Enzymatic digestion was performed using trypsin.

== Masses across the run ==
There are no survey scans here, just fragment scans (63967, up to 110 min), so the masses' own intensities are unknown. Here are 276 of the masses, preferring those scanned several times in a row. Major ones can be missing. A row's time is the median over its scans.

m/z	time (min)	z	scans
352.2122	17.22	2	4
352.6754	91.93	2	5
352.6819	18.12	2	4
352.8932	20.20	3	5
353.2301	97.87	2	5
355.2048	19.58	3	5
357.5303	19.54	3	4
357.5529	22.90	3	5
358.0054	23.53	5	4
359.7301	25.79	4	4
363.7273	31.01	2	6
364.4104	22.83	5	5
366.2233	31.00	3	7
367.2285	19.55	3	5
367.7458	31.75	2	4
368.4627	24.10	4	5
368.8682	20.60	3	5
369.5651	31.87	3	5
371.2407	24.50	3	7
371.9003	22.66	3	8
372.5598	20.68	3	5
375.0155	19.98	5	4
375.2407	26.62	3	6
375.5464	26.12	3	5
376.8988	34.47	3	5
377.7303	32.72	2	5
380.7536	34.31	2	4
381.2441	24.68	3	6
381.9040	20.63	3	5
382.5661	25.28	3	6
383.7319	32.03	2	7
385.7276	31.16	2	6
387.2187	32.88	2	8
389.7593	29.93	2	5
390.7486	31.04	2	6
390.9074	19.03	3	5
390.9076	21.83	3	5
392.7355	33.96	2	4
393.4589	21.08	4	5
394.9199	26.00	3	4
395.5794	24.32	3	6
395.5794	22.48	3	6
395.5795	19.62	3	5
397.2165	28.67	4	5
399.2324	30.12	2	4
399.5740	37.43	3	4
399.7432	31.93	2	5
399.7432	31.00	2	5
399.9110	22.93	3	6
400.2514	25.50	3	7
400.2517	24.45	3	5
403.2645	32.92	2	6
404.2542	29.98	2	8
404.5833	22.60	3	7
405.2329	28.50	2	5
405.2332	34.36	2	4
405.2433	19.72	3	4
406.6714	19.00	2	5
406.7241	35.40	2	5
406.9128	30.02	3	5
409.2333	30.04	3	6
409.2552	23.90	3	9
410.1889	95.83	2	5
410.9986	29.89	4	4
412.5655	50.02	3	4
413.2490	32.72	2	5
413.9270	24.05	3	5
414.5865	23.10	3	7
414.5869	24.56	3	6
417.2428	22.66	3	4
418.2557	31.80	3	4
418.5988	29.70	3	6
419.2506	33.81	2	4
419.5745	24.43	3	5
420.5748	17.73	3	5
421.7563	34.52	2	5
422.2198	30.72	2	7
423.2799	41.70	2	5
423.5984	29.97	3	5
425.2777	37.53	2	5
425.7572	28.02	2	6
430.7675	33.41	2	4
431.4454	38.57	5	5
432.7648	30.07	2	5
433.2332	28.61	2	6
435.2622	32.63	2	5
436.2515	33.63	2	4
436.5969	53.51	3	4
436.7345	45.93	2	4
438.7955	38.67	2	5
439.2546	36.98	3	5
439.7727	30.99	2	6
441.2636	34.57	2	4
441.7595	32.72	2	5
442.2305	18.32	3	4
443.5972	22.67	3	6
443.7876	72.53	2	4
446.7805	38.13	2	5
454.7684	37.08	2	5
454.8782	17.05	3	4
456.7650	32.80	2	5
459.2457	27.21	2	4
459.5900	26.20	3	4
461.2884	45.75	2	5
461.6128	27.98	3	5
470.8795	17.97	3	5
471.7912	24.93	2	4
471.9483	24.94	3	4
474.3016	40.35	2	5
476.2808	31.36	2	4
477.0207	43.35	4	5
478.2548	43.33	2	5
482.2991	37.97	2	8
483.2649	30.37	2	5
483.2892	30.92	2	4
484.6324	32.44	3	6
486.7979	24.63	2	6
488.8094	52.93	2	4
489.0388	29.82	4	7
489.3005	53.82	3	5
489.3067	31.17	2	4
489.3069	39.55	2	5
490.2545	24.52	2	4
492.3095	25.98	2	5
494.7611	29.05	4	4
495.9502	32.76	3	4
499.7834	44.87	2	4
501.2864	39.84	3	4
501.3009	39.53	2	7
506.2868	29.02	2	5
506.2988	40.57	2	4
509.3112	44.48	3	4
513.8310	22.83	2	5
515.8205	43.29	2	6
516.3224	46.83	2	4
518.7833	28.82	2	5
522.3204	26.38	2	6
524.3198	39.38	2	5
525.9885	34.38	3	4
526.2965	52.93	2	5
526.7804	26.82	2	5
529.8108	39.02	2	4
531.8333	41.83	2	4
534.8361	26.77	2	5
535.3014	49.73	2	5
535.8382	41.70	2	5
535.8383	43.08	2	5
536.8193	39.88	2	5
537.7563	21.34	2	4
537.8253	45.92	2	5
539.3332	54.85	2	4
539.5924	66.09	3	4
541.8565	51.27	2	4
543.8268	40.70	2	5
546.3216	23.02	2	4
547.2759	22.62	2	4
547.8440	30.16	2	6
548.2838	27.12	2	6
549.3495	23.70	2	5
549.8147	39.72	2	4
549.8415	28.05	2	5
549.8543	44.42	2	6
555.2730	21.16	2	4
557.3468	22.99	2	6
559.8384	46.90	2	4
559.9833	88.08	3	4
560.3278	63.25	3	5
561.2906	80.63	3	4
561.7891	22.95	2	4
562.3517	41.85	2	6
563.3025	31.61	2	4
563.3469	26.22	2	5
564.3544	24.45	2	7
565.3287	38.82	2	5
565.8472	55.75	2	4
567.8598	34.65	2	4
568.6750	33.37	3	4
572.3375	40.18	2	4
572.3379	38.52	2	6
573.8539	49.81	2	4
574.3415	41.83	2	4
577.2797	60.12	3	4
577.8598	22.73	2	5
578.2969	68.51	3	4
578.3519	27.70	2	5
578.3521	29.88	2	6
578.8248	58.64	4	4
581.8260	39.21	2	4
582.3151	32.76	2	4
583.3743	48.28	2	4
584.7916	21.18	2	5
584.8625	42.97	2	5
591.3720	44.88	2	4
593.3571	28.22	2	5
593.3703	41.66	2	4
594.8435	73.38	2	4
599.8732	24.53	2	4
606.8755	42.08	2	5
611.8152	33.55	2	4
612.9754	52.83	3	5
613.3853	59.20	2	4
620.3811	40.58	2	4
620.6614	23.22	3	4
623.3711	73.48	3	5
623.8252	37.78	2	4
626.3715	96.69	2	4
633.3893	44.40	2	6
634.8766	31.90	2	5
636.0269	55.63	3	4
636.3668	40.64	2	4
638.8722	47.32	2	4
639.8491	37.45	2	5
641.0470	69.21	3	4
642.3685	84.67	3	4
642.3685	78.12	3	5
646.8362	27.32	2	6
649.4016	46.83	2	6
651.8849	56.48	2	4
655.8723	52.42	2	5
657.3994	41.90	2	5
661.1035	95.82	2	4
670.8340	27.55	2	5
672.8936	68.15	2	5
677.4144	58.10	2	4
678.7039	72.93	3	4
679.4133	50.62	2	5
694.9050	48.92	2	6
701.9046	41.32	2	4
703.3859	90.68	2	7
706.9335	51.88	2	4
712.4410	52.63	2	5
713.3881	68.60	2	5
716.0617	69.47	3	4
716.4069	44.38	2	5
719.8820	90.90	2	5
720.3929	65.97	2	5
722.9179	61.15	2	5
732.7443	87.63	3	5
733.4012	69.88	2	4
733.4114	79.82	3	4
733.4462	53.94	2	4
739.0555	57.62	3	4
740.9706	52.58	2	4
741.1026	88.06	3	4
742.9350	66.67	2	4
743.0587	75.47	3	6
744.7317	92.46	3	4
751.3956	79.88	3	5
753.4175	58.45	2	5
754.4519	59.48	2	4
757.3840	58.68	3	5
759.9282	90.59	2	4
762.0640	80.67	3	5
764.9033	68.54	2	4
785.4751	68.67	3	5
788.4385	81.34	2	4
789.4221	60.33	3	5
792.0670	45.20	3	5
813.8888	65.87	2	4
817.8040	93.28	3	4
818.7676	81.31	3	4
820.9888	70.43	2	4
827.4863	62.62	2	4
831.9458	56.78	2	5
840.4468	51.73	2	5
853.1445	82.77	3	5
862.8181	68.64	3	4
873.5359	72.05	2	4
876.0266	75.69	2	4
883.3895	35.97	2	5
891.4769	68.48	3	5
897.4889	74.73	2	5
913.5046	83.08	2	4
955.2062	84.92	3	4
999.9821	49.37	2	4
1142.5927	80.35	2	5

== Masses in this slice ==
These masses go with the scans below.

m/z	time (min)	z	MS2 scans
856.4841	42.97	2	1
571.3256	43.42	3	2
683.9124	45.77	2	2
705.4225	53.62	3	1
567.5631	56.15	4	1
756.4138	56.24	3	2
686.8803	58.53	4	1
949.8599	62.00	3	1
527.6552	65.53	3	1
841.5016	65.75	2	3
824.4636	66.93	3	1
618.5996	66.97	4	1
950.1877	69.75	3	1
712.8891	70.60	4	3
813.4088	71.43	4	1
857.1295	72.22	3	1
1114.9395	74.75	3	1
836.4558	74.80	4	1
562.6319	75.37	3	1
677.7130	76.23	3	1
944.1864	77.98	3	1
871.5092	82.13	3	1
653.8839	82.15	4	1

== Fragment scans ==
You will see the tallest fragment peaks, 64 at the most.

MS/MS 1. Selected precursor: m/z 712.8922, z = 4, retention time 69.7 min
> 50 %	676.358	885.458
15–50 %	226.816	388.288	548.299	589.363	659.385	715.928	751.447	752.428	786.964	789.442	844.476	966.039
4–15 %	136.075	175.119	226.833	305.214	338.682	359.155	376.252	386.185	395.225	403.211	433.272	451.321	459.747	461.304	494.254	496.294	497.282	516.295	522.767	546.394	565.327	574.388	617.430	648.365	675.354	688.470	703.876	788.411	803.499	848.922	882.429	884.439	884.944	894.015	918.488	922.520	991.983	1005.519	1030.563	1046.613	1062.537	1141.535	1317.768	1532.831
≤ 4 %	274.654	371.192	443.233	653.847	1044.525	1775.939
Candidate: [+304.2071]-AGDQIQ[+0.9840]SGVDAAIK[+304.2071]PGNTLPMR
Posterior probability: 0.99
Labelled peaks: y1 = 175.119, y3 = 403.211, y4 = 516.295, y7 = 788.411, y8 = 885.458, y8++ = 443.233, y9 = 1317.768, y9++ = 659.385, y10++ = 715.928, y11++ = 751.447, y12++ = 786.964, y13++ = 844.476, y14++ = 894.015, y15++ = 922.520, y16++ = 966.039, y17++ = 1030.563, b1 = 376.252, b2 = 433.272, b3 = 548.299, b4 = 676.358, b5 = 789.442, b6 = 918.488, b7 = 1005.519, b8 = 1062.537, y3-NH3 = 386.185, b8-H2O = 1044.525, a4 = 648.365, int(SGVD) = 359.155, int(QIQ[+0.9840]) = 371.192, int(IK[+304.2071]) = 546.394, int(AIK[+304.2071]) = 617.430, int(AAIK[+304.2071]) = 688.470, whole tag = 305.214

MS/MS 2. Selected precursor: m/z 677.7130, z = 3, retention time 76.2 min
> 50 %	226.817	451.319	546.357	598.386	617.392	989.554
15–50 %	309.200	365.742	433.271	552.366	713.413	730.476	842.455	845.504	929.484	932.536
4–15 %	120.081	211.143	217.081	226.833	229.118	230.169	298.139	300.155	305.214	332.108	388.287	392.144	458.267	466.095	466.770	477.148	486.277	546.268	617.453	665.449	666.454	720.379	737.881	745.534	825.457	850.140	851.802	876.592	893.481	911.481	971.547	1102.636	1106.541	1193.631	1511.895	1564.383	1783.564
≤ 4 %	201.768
Candidate: [+304.2071]-QIALDSGLSEDFK[+304.2071]
Posterior probability: 0.99
Labelled peaks: y1 = 451.319, y2 = 598.386, y3 = 713.413, y4 = 842.455, y5 = 929.484, b1 = 433.271, b2 = 546.357, b3 = 617.392, b4 = 730.476, b5 = 845.504, b6 = 932.536, b7 = 989.554, b8 = 1102.636, y5-H2O = 911.481, b7-H2O = 971.547, int(SE) = 217.081, int(LD) = 229.118, int(ALD) = 300.155, int(SED) = 332.108, int(EDF) = 392.144, Imm-F = 120.081, whole tag = 305.214

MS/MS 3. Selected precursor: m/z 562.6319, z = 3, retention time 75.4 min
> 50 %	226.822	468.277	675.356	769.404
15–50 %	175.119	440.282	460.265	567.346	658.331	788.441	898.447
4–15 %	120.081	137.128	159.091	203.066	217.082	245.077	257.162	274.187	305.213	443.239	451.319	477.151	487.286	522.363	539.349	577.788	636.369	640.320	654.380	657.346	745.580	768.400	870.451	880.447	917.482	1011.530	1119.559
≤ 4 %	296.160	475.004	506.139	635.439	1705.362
Candidate: [+304.2071]-YVSDELNTWVR
Posterior probability: 0.99
Labelled peaks: y1 = 175.119, y2 = 274.187, y3 = 460.265, y5 = 675.356, y6 = 788.441, y7 = 917.482, b1 = 468.277, b2 = 567.346, b3 = 654.380, b4 = 769.404, b5 = 898.447, b6 = 1011.530, y2-NH3 = 257.162, y3-NH3 = 443.239, y5-H2O = 657.346, y5-NH3 = 658.331, b3-H2O = 636.369, a1 = 440.282, a2 = 539.349, a5 = 870.451, int(SD) = 203.066, int(DE-CO) = 217.082, int(DE) = 245.077, Imm-W = 159.091, whole tag = 305.213

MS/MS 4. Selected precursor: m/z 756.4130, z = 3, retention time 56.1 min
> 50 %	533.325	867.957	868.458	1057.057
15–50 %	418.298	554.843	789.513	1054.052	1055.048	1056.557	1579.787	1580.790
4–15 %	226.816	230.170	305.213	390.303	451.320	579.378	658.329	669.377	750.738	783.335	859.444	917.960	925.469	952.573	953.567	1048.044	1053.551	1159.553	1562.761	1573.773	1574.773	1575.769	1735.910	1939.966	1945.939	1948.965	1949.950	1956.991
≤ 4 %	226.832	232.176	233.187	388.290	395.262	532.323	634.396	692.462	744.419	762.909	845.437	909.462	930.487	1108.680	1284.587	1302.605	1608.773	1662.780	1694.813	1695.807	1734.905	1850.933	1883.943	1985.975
Candidate: [+304.2071]-IDPNGENDRYPLQK[+304.2071]
Posterior probability: 0.99
Labelled peaks: y1 = 451.320, y2 = 579.378, y3 = 692.462, y4 = 789.513, y4++ = 395.262, y5 = 952.573, y6 = 1108.680, y6++ = 554.843, y8++ = 669.377, y12 = 1734.905, y12++ = 867.957, y13++ = 925.469, b1 = 418.298, b2 = 533.325, b4 = 744.419, b6 = 930.487, b8 = 1159.553, b9++ = 658.329, b11 = 1575.769, y12-NH3++ = 859.444, a1 = 390.303, precursor-NH3+++ = 750.738, whole tag = 305.213, y12++ iso1 = 868.458, y12 iso1 = 1735.910

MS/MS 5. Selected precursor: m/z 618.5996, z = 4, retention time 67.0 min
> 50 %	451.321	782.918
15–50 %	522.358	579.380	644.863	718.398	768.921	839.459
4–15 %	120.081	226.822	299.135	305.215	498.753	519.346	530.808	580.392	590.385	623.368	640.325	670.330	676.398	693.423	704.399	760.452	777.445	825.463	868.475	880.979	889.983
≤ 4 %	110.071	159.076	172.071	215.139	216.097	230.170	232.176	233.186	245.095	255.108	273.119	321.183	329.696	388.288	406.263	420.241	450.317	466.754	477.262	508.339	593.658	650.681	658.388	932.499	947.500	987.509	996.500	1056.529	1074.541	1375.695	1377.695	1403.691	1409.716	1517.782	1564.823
Candidate: [+304.2071]-TLAEGQRVEFEITNGAK[+304.2071]
Posterior probability: 0.99
Labelled peaks: y1 = 451.321, y2 = 522.358, y3 = 579.380, y4 = 693.423, b1 = 406.263, b2 = 519.346, b3 = 590.385, b7++ = 530.808, b9++ = 644.863, b10++ = 718.398, b11 = 1564.823, b11++ = 782.918, b12++ = 839.459, b13++ = 889.983, y4-NH3 = 676.398, y5-NH3 = 777.445, y13-NH3++ = 868.475, y14-H2O++ = 932.499, b13-H2O++ = 880.979, int(NG) = 172.071, int(IT) = 215.139, int(TN) = 216.097, int(TNG-H2O) = 255.108, int(TNG) = 273.119, Imm-F = 120.081, whole tag = 305.215

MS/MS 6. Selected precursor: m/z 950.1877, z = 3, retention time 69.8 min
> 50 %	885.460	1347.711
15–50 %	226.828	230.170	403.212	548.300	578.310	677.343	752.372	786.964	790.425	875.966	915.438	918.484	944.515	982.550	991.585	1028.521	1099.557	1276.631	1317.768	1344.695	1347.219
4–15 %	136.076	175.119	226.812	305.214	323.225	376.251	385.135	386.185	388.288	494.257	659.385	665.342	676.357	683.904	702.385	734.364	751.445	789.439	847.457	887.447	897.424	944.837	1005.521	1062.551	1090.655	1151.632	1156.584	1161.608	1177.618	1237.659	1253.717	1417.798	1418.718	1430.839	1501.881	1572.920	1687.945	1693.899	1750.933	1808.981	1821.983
The same neutral mass as scan 1, in a different charge state and at about the same time. A modification may sit on another residue here, which would move the fragments between the two sites. The peaks in common include scan 1's b7, y1, y3, y8, y9, y9++, y11++ and y12++.
Candidate: [+304.2071]-AGDQ[+0.9840]IQSGVDAAIK[+304.2071]PGNTLPMR
Posterior probability: 0.85
Other contenders: [+304.2071]-AGDQIQ[+0.9840]SGVDAAIK[+304.2071]PGNTLPMR [0.10]
Labelled peaks for the first candidate: y1 = 175.119, y3 = 403.212, y8 = 885.460, y9 = 1317.768, y9++ = 659.385, y10 = 1430.839, y11 = 1501.881, y11++ = 751.445, y12 = 1572.920, y12++ = 786.964, y13 = 1687.945, b1 = 376.251, b3 = 548.300, b4 = 677.343, b5 = 790.425, b6 = 918.484, b7 = 1005.521, b9 = 1161.608, b10 = 1276.631, b12 = 1418.718, b14++ = 982.550, y3-NH3 = 386.185, precursor-NH3+++ = 944.515, whole tag = 305.214

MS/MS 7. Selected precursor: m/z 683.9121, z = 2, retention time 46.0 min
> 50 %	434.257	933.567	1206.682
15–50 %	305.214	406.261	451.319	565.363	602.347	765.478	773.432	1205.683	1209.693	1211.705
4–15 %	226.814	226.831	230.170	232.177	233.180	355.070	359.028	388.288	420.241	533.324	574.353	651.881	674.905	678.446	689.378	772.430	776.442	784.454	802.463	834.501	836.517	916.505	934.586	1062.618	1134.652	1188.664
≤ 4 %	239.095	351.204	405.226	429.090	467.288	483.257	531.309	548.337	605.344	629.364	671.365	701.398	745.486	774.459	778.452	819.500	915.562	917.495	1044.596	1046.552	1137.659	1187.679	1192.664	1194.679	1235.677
Candidate: [+304.2071]-EPASLNK[+304.2071]
Posterior probability: 0.99
Labelled peaks: y1 = 451.319, y2 = 565.363, y3 = 678.446, y4 = 765.478, y5 = 836.517, y6 = 933.567, y6++ = 467.288, b1 = 434.257, b2 = 531.309, b3 = 602.347, b4 = 689.378, b5 = 802.463, b6 = 916.505, y2-NH3 = 548.337, y6-H2O = 915.562, b4-H2O = 671.365, b5-H2O = 784.454, a1 = 406.261, a3 = 574.353, precursor-H2O++ = 674.905, int(PASLN) = 483.257, whole tag = 305.214

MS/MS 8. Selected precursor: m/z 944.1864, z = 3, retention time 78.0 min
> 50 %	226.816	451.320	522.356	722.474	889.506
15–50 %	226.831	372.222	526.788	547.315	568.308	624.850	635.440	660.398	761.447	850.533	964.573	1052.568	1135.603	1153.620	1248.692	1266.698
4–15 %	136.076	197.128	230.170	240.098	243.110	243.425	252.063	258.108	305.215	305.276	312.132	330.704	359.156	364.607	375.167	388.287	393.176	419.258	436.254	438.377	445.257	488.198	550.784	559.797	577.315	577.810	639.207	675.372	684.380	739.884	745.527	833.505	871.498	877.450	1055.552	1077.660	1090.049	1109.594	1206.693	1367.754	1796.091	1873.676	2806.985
Candidate: [+304.2071]-NQLTQYTITEQEINQSLAK[+304.2071]
Posterior probability: 0.99
Labelled peaks: y1 = 451.320, y2 = 522.356, y3 = 635.440, y4 = 722.474, y5 = 850.533, y6 = 964.573, y7 = 1077.660, y8 = 1206.693, b1 = 419.258, b2 = 547.315, b3 = 660.398, b4 = 761.447, b5 = 889.506, b6 = 1052.568, b7 = 1153.620, b8 = 1266.698, b9 = 1367.754, y5-NH3 = 833.505, b5-H2O = 871.498, b7-H2O = 1135.603, b8-H2O = 1248.692, int(EQ-H2O) = 240.098, int(NQ) = 243.110, int(EQ) = 258.108, int(TEQ) = 359.156, int(TQY-H2O) = 375.167, int(TQY) = 393.176, int(TEQE) = 488.198, Imm-Y = 136.076, whole tag = 305.215

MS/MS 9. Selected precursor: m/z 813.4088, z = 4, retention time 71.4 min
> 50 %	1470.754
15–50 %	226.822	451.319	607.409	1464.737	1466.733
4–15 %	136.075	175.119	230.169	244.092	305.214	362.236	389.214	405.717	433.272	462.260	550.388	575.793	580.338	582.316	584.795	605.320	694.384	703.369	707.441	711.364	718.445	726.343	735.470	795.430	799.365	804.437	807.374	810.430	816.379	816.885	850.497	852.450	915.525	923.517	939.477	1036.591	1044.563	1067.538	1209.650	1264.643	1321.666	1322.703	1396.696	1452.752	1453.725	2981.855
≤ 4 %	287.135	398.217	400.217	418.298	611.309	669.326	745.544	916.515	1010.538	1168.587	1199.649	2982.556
Candidate: [+304.2071]-QFNTGSQTADNYYASVYSVDQGVK[+304.2071]
Posterior probability: 0.99
Labelled peaks: y1 = 451.319, y2 = 550.388, y3 = 607.409, y4 = 735.470, y5 = 850.497, y7 = 1036.591, y8 = 1199.649, y12++ = 810.430, b1 = 433.272, b2 = 580.338, b3 = 694.384, b4 = 795.430, b5 = 852.450, b6 = 939.477, b7 = 1067.538, b8 = 1168.587, y4-NH3 = 718.445, Imm-Y = 136.075, whole tag = 305.214
Probable second peptide in the scan: [+304.2071]-GGYEVLSQALER (2+, m/z 813.44): y1 = 175.119, b3 = 582.316, y6 = 703.369, b4 = 711.364, y8 = 915.525, b6 = 923.517, b7 = 1010.538, y9 = 1044.563, y11 = 1264.643

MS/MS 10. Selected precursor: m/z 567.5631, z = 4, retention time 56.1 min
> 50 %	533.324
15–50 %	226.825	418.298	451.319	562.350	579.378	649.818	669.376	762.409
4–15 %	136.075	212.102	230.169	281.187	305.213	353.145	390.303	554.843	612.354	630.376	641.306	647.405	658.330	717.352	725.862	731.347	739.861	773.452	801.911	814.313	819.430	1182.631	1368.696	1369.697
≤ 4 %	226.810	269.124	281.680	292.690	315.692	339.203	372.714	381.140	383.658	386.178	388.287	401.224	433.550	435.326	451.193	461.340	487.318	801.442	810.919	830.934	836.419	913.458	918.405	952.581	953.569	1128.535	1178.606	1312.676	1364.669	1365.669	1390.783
The same neutral mass as scan 4, in a different charge state and at about the same time. Recurring here: that scan's b1, b2, b9++, y1, y2, y5, y6++ and y8++.
Candidate: [+304.2071]-IDPNGENDRYPLQK[+304.2071]
Posterior probability: 0.99
Labelled peaks: y1 = 451.319, y2 = 579.378, y5 = 952.581, y6++ = 554.843, y7++ = 612.354, y8++ = 669.376, y10++ = 762.409, y11++ = 819.430, b1 = 418.298, b2 = 533.324, b3 = 630.376, b5 = 801.442, b9++ = 658.330, b10++ = 739.861, y2-NH3 = 562.350, y2-NH3++ = 281.680, y11-NH3++ = 810.919, b6-NH3 = 913.458, b9-NH3++ = 649.818, b10-NH3++ = 731.347, b12-NH3++ = 836.419, a1 = 390.303, int(PN) = 212.102, int(PNG) = 269.124, int(PLQ) = 339.203, int(NDR) = 386.178, Imm-Y = 136.075, whole tag = 305.213

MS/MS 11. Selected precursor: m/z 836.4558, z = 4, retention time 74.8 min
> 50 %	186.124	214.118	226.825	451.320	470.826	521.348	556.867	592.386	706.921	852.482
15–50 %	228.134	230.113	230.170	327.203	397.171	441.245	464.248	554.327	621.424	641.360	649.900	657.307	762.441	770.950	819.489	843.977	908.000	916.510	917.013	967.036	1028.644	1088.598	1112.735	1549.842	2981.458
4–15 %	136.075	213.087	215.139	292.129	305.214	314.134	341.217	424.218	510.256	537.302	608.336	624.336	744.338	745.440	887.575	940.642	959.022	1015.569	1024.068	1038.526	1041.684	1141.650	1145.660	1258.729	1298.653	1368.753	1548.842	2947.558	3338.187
Candidate: NVLNLSPDTTIEITQYQNDAATGK[+304.2071]K[+304.2071]
Posterior probability: 0.99
Labelled peaks: y1 = 451.320, y3 = 940.642, y3++ = 470.826, y4 = 1041.684, y4++ = 521.348, y5 = 1112.735, y5++ = 556.867, y6++ = 592.386, y7++ = 649.900, y8++ = 706.921, y9++ = 770.950, y10++ = 852.482, y11++ = 916.510, y12++ = 967.036, b2 = 214.118, b3 = 327.203, b4 = 441.245, b5 = 554.327, b6 = 641.360, y9-NH3++ = 762.441, y11-NH3++ = 908.000, b4-NH3 = 424.218, b5-NH3 = 537.302, b6-NH3 = 624.336, a2 = 186.124, int(PD) = 213.087, int(TI) = 215.139, int(LN) = 228.134, int(TQ) = 230.113, int(QY) = 292.129, int(PDT) = 314.134, int(LNL) = 341.217, int(PDTTIE) = 657.307, Imm-Y = 136.075, whole tag = 305.214, y11++ iso1 = 917.013

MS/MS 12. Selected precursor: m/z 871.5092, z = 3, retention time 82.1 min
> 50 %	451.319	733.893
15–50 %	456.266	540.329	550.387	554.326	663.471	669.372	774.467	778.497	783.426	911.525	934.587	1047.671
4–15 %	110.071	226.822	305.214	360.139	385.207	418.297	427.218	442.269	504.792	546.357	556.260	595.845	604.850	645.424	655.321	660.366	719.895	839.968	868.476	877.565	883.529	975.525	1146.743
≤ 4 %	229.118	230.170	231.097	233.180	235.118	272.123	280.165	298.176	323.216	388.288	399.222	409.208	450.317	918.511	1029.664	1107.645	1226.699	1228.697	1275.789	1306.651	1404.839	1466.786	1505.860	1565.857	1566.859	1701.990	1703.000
Candidate: [+304.2071]-LQVEHPVTEEVLGVDLVK[+304.2071]
Posterior probability: 0.99
Labelled peaks: y1 = 451.319, y2 = 550.387, y3 = 663.471, y4 = 778.497, y5 = 877.565, y6 = 934.587, y7 = 1047.671, y8 = 1146.743, y9 = 1275.789, y11 = 1505.860, y13 = 1701.990, b1 = 418.297, b2 = 546.357, b3 = 645.424, b4 = 774.467, b5 = 911.525, b5++ = 456.266, b6++ = 504.792, b7 = 1107.645, b7++ = 554.326, b8++ = 604.850, b9++ = 669.372, b10 = 1466.786, b10++ = 733.893, b11 = 1565.857, b11++ = 783.426, b12++ = 839.968, b13++ = 868.476, b15++ = 975.525, y7-H2O = 1029.664, b8-H2O++ = 595.845, b9-H2O++ = 660.366, a5 = 883.529, int(VE) = 229.118, int(TE) = 231.097, int(HP) = 235.118, int(GVD) = 272.123, int(PVT-H2O) = 280.165, int(PVT) = 298.176, int(TEE) = 360.139, int(LGVD) = 385.207, int(EVLG) = 399.222, int(PVTE) = 427.218, int(PVTEE) = 556.260, Imm-H = 110.071, whole tag = 305.214, b11 iso1 = 1566.859, y13 iso1 = 1703.000

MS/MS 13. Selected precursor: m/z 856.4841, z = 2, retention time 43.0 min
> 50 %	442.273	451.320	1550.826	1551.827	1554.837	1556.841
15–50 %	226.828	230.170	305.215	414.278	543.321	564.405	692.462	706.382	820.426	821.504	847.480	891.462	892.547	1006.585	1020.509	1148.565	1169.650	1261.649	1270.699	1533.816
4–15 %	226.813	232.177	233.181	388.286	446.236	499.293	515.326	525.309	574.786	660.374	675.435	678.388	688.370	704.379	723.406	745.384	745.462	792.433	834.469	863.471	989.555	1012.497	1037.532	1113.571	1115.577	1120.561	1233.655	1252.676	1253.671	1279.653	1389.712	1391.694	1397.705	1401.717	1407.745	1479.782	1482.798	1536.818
Candidate: [+304.2071]-HTYNAEQLK[+304.2071]
Posterior probability: 0.99
Labelled peaks: y1 = 451.320, y2 = 564.405, y3 = 692.462, y4 = 821.504, y5 = 892.547, y6 = 1006.585, y7 = 1169.650, y8 = 1270.699, b1 = 442.273, b2 = 543.321, b3 = 706.382, b4 = 820.426, b5 = 891.462, b5++ = 446.236, b6 = 1020.509, b7 = 1148.565, b7++ = 574.786, b8 = 1261.649, y3-NH3 = 675.435, y6-NH3 = 989.555, y8-H2O = 1252.676, y8-NH3 = 1253.671, b2-H2O = 525.309, b3-H2O = 688.370, a1 = 414.278, a2 = 515.326, a3 = 678.388, a4 = 792.433, a5 = 863.471, a8 = 1233.655, precursor-H2O++ = 847.480, whole tag = 305.215

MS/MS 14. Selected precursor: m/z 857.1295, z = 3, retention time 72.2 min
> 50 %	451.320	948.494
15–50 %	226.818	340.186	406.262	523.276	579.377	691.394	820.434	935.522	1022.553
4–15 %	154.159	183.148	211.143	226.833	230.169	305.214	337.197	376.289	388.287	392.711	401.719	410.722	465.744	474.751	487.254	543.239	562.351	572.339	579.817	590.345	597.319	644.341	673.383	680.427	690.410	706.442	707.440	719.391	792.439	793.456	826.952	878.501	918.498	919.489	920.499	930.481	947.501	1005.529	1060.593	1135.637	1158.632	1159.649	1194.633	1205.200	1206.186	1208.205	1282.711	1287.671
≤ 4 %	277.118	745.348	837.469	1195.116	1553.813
Candidate: [+304.2071]-TPSTEQPIEFLSGGNQQK[+304.2071]
Posterior probability: 0.99
Labelled peaks: y1 = 451.320, y2 = 579.377, y3 = 707.440, y5 = 878.501, y6 = 935.522, y7 = 1022.553, y8 = 1135.637, y9 = 1282.711, b1 = 406.262, b3 = 590.345, b4 = 691.394, b5 = 820.434, b6 = 948.494, b8 = 1158.632, b9 = 1287.671, y3-NH3 = 690.410, y6-NH3 = 918.498, y7-NH3 = 1005.529, b3-H2O = 572.339, b4-H2O = 673.383, b6-H2O = 930.481, a3 = 562.351, a5 = 792.439, a6 = 920.499, int(PI-CO) = 183.148, int(PI) = 211.143, int(EF) = 277.118, int(PIE) = 340.186, int(PIEF) = 487.254, int(PSTEQ) = 543.239, whole tag = 305.214

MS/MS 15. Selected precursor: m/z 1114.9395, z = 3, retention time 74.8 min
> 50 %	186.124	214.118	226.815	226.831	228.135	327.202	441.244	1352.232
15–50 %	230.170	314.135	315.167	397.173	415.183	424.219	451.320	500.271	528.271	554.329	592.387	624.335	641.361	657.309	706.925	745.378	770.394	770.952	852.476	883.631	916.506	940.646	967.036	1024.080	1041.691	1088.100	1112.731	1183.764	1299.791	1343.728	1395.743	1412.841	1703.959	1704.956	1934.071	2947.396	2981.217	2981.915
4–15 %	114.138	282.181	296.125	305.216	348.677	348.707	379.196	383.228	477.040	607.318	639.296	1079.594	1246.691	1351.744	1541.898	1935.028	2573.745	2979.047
The same neutral mass as scan 11, in a different charge state and at about the same time. Recurring here: that scan's y4, y5, y6++, y8++, y9++, y10++, y11++ and y12++.
Candidate: NVLNLSPDTTIEITQYQNDAATGK[+304.2071]K[+304.2071]
Posterior probability: 0.99
Labelled peaks: y1 = 451.320, y2 = 883.631, y3 = 940.646, y4 = 1041.691, y5 = 1112.731, y6 = 1183.764, y6++ = 592.387, y8 = 1412.841, y8++ = 706.925, y9++ = 770.952, y10 = 1703.959, y10++ = 852.476, y11++ = 916.506, y12++ = 967.036, y14++ = 1088.100, y19++ = 1351.744, b2 = 214.118, b3 = 327.202, b4 = 441.244, b5 = 554.329, b6 = 641.361, y14-NH3++ = 1079.594, b4-NH3 = 424.219, b6-NH3 = 624.335, a2 = 186.124, int(LN) = 228.135, int(PDT-H2O) = 296.125, int(PDT) = 314.135, int(NLS) = 315.167, int(PDTT) = 415.183, int(PDTTI) = 528.271, int(PDTTIE) = 657.309, whole tag = 305.216, y10 iso1 = 1704.956

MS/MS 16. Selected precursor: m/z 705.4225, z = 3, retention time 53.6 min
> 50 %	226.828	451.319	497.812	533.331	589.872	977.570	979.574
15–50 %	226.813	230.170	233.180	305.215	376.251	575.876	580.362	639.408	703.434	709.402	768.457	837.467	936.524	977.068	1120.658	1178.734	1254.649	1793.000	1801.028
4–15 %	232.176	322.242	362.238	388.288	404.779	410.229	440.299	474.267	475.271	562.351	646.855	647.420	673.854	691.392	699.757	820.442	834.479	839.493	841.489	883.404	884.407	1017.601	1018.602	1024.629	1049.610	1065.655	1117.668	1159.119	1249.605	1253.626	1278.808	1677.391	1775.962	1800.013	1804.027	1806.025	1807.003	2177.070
Candidate: [+304.2071]-AK[+304.2071]ADAIVQEEK[+304.2071]
Posterior probability: 0.99
Labelled peaks: y1 = 451.319, y2 = 580.362, y3 = 709.402, y4 = 837.467, y5 = 936.524, y6 = 1049.610, y7 = 1120.658, b1 = 376.251, b2++ = 404.779, b3++ = 440.299, b4++ = 497.812, b5 = 1065.655, b5++ = 533.331, b6 = 1178.734, b6++ = 589.872, b7++ = 639.408, b8++ = 703.434, y2-H2O = 562.351, y3-H2O = 691.392, y4-NH3 = 820.442, y4-H2O++ = 410.229, precursor-NH3+++ = 699.757, whole tag = 305.215

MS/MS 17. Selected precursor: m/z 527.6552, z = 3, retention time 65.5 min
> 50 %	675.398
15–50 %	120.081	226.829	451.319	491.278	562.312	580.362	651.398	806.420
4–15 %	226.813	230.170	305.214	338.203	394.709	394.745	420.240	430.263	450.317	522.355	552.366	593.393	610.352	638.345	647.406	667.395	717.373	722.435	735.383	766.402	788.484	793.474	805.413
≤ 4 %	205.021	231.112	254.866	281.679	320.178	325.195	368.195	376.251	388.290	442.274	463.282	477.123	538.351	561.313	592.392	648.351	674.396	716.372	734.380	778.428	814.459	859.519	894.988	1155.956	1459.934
Candidate: [+304.2071]-EQILAAAEK[+304.2071]
Posterior probability: 0.99
Labelled peaks: y1 = 451.319, y2 = 580.362, y3 = 651.398, y4 = 722.435, y5 = 793.474, b2 = 562.312, b3 = 675.398, b4 = 788.484, b5 = 859.519, y2-H2O++ = 281.679, a3 = 647.406, whole tag = 305.214
Probable second peptide in the scan: [+304.2071]-DAFQFDTK[+304.2071] (3+, m/z 527.29): b2 = 491.278, y2 = 552.366, b3 = 638.345, y3 = 667.395, b4 = 766.402, y4 = 814.459

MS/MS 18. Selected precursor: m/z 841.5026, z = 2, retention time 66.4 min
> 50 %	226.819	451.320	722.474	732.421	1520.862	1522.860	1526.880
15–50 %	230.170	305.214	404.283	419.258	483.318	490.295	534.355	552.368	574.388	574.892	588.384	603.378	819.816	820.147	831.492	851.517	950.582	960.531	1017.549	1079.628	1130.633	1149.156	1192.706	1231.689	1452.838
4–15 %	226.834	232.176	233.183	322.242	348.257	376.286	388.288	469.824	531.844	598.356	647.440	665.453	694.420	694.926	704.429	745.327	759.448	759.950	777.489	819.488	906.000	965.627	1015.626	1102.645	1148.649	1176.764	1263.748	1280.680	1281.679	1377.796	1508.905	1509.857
Candidate: [+304.2071]-NALEVEGLTK[+304.2071]
Posterior probability: 0.99
Labelled peaks: y1 = 451.320, y2 = 552.368, y3 = 665.453, y4 = 722.474, y5 = 851.517, y6 = 950.582, y7 = 1079.628, y8 = 1192.706, y9 = 1263.748, b1 = 419.258, b2 = 490.295, b3 = 603.378, b4 = 732.421, b5 = 831.492, b6 = 960.531, b7 = 1017.549, b8 = 1130.633, b9 = 1231.689, y2-H2O = 534.355, y3-H2O = 647.440, a4 = 704.429, a8 = 1102.645, whole tag = 305.214

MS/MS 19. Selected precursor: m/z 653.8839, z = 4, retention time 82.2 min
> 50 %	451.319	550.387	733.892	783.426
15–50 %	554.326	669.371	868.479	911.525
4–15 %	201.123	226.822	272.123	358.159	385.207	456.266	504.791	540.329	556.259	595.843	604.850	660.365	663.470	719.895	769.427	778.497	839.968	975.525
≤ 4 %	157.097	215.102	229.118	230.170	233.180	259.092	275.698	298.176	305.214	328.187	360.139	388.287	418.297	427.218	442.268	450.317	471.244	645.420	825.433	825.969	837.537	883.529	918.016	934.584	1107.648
The same neutral mass as scan 12, in a different charge state and at about the same time. Shared peaks include that scan's b12++, b13++, b15++, y1, y2, y3, y4 and y6.
Candidate: [+304.2071]-LQVEHPVTEEVLGVDLVK[+304.2071]
Posterior probability: 0.99
Labelled peaks: y1 = 451.319, y2 = 550.387, y2++ = 275.698, y3 = 663.470, y4 = 778.497, y6 = 934.584, b1 = 418.297, b3 = 645.420, b5 = 911.525, b5++ = 456.266, b6++ = 504.791, b7 = 1107.648, b7++ = 554.326, b8++ = 604.850, b9++ = 669.371, b10++ = 733.892, b11++ = 783.426, b12++ = 839.968, b13++ = 868.479, b14++ = 918.016, b15++ = 975.525, b8-H2O++ = 595.843, b9-H2O++ = 660.365, a5 = 883.529, int(GV) = 157.097, int(VT) = 201.123, int(VD) = 215.102, int(VE) = 229.118, int(EE) = 259.092, int(GVD) = 272.123, int(PVT) = 298.176, int(VDL) = 328.187, int(EEV) = 358.159, int(TEE) = 360.139, int(LGVD) = 385.207, int(PVTE) = 427.218, int(EEVL) = 471.244, int(PVTEE) = 556.259, whole tag = 305.214

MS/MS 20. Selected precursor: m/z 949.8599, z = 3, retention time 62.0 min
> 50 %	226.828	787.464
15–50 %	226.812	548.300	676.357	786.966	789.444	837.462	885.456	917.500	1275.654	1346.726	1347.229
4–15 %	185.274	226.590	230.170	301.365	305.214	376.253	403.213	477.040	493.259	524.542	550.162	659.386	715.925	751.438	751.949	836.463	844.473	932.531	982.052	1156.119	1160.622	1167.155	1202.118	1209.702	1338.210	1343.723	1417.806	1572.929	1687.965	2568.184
Against scan 1, the neutral mass is about 0.98 Da lighter. The peaks in common include that scan's b5, y3, y8, y9++, y10++, y11++, y12++ and y13++. Moved by the same mass: scan 1's b6 to 917.500.
Candidate: [+304.2071]-AGDQIQSGVDAAIK[+304.2071]PGNTLPMR
Posterior probability: 0.99
Labelled peaks: y3 = 403.213, y8 = 885.456, y9++ = 659.386, y10++ = 715.925, y11++ = 751.438, y12 = 1572.929, y12++ = 786.966, y13 = 1687.965, y13++ = 844.473, b1 = 376.253, b3 = 548.300, b4 = 676.357, b5 = 789.444, b6 = 917.500, b9 = 1160.622, b10 = 1275.654, b14++ = 982.052, whole tag = 305.214, y12++ iso1 = 787.464

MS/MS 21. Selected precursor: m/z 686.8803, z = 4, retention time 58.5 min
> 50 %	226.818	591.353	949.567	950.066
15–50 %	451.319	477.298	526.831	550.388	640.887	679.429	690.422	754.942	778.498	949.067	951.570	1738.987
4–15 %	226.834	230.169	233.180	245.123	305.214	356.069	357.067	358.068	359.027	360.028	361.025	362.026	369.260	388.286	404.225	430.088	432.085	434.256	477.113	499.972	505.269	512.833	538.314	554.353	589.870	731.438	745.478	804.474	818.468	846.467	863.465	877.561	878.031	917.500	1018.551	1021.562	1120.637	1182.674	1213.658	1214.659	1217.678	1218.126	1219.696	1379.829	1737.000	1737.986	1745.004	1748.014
Candidate: no peptide assigned

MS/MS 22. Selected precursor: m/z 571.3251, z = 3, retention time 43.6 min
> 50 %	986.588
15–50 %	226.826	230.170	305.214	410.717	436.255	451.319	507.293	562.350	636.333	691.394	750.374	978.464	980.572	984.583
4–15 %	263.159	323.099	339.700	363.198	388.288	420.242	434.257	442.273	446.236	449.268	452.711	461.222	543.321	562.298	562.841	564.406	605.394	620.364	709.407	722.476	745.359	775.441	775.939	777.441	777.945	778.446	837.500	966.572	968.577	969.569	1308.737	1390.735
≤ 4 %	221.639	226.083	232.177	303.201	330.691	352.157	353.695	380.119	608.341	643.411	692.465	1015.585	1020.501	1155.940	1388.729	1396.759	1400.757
Same neutral mass as scan 13, in a different charge state. The peaks in common include scan 13's b1, b2, b5++, b6, y1, y2 and y3.
Candidate: [+304.2071]-HTYNAEQLK[+304.2071]
Posterior probability: 0.90
Labelled peaks: y1 = 451.319, y2 = 564.406, y3 = 692.465, b1 = 442.273, b1++ = 221.639, b2 = 543.321, b3++ = 353.695, b4++ = 410.717, b5++ = 446.236, b6 = 1020.501, b2-H2O++ = 263.159, whole tag = 305.214

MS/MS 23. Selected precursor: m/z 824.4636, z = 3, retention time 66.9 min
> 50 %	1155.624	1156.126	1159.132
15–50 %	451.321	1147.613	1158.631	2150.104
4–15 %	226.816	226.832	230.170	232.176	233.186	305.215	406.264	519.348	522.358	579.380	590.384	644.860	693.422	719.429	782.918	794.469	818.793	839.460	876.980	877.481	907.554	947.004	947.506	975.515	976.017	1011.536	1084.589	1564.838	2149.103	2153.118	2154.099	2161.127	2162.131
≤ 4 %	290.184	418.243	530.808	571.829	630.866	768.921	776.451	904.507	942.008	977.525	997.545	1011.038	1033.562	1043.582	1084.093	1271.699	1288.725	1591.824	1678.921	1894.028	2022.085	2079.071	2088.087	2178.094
Same neutral mass as scan 5, at another charge and at about the same time. Recurring here: scan 5's b9++, b11, b11++, b12++, y1, y2, y3 and y4.
Candidate: [+304.2071]-TLAEGQRVEFEITNGAK[+304.2071]
Posterior probability: 0.99
Labelled peaks: y1 = 451.321, y2 = 522.358, y3 = 579.380, y4 = 693.422, y5 = 794.469, y6 = 907.554, y13++ = 876.980, y16++ = 1033.562, b1 = 406.264, b2 = 519.348, b3 = 590.384, b4 = 719.429, b5 = 776.451, b6 = 904.507, b7++ = 530.808, b9 = 1288.725, b9++ = 644.860, b11 = 1564.838, b11++ = 782.918, b12++ = 839.460, b14++ = 947.004, b15++ = 975.515, b16++ = 1011.038, y12-NH3 = 1678.921, b7-NH3 = 1043.582, b8-NH3++ = 571.829, b9-NH3 = 1271.699, precursor-NH3+++ = 818.793, whole tag = 305.215, y13++ iso1 = 877.481, b14++ iso1 = 947.506, b15++ iso1 = 976.017, b16++ iso1 = 1011.536

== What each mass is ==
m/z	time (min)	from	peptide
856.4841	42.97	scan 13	[+304.2071]-HTYNAEQLK[+304.2071]
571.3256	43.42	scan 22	[+304.2071]-HTYNAEQLK[+304.2071]
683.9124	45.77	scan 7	[+304.2071]-EPASLNK[+304.2071]
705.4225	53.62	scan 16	[+304.2071]-AK[+304.2071]ADAIVQEEK[+304.2071]
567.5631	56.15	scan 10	[+304.2071]-IDPNGENDRYPLQK[+304.2071]
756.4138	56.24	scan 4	[+304.2071]-IDPNGENDRYPLQK[+304.2071]
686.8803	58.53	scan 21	no label
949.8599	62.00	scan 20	[+304.2071]-AGDQIQSGVDAAIK[+304.2071]PGNTLPMR
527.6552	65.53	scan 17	[+304.2071]-EQILAAAEK[+304.2071]
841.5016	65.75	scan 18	[+304.2071]-NALEVEGLTK[+304.2071]
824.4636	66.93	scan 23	[+304.2071]-TLAEGQRVEFEITNGAK[+304.2071]
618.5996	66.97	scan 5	[+304.2071]-TLAEGQRVEFEITNGAK[+304.2071]
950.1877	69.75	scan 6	[+304.2071]-AGDQ[+0.9840]IQSGVDAAIK[+304.2071]PGNTLPMR (site uncertain)
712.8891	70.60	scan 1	[+304.2071]-AGDQIQ[+0.9840]SGVDAAIK[+304.2071]PGNTLPMR
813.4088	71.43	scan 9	[+304.2071]-QFNTGSQTADNYYASVYSVDQGVK[+304.2071]
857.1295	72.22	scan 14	[+304.2071]-TPSTEQPIEFLSGGNQQK[+304.2071]
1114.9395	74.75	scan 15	NVLNLSPDTTIEITQYQNDAATGK[+304.2071]K[+304.2071]
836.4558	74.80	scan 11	NVLNLSPDTTIEITQYQNDAATGK[+304.2071]K[+304.2071]
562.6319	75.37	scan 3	[+304.2071]-YVSDELNTWVR
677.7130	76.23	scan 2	[+304.2071]-QIALDSGLSEDFK[+304.2071]
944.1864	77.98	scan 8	[+304.2071]-NQLTQYTITEQEINQSLAK[+304.2071]
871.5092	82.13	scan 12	[+304.2071]-LQVEHPVTEEVLGVDLVK[+304.2071]
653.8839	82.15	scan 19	[+304.2071]-LQVEHPVTEEVLGVDLVK[+304.2071]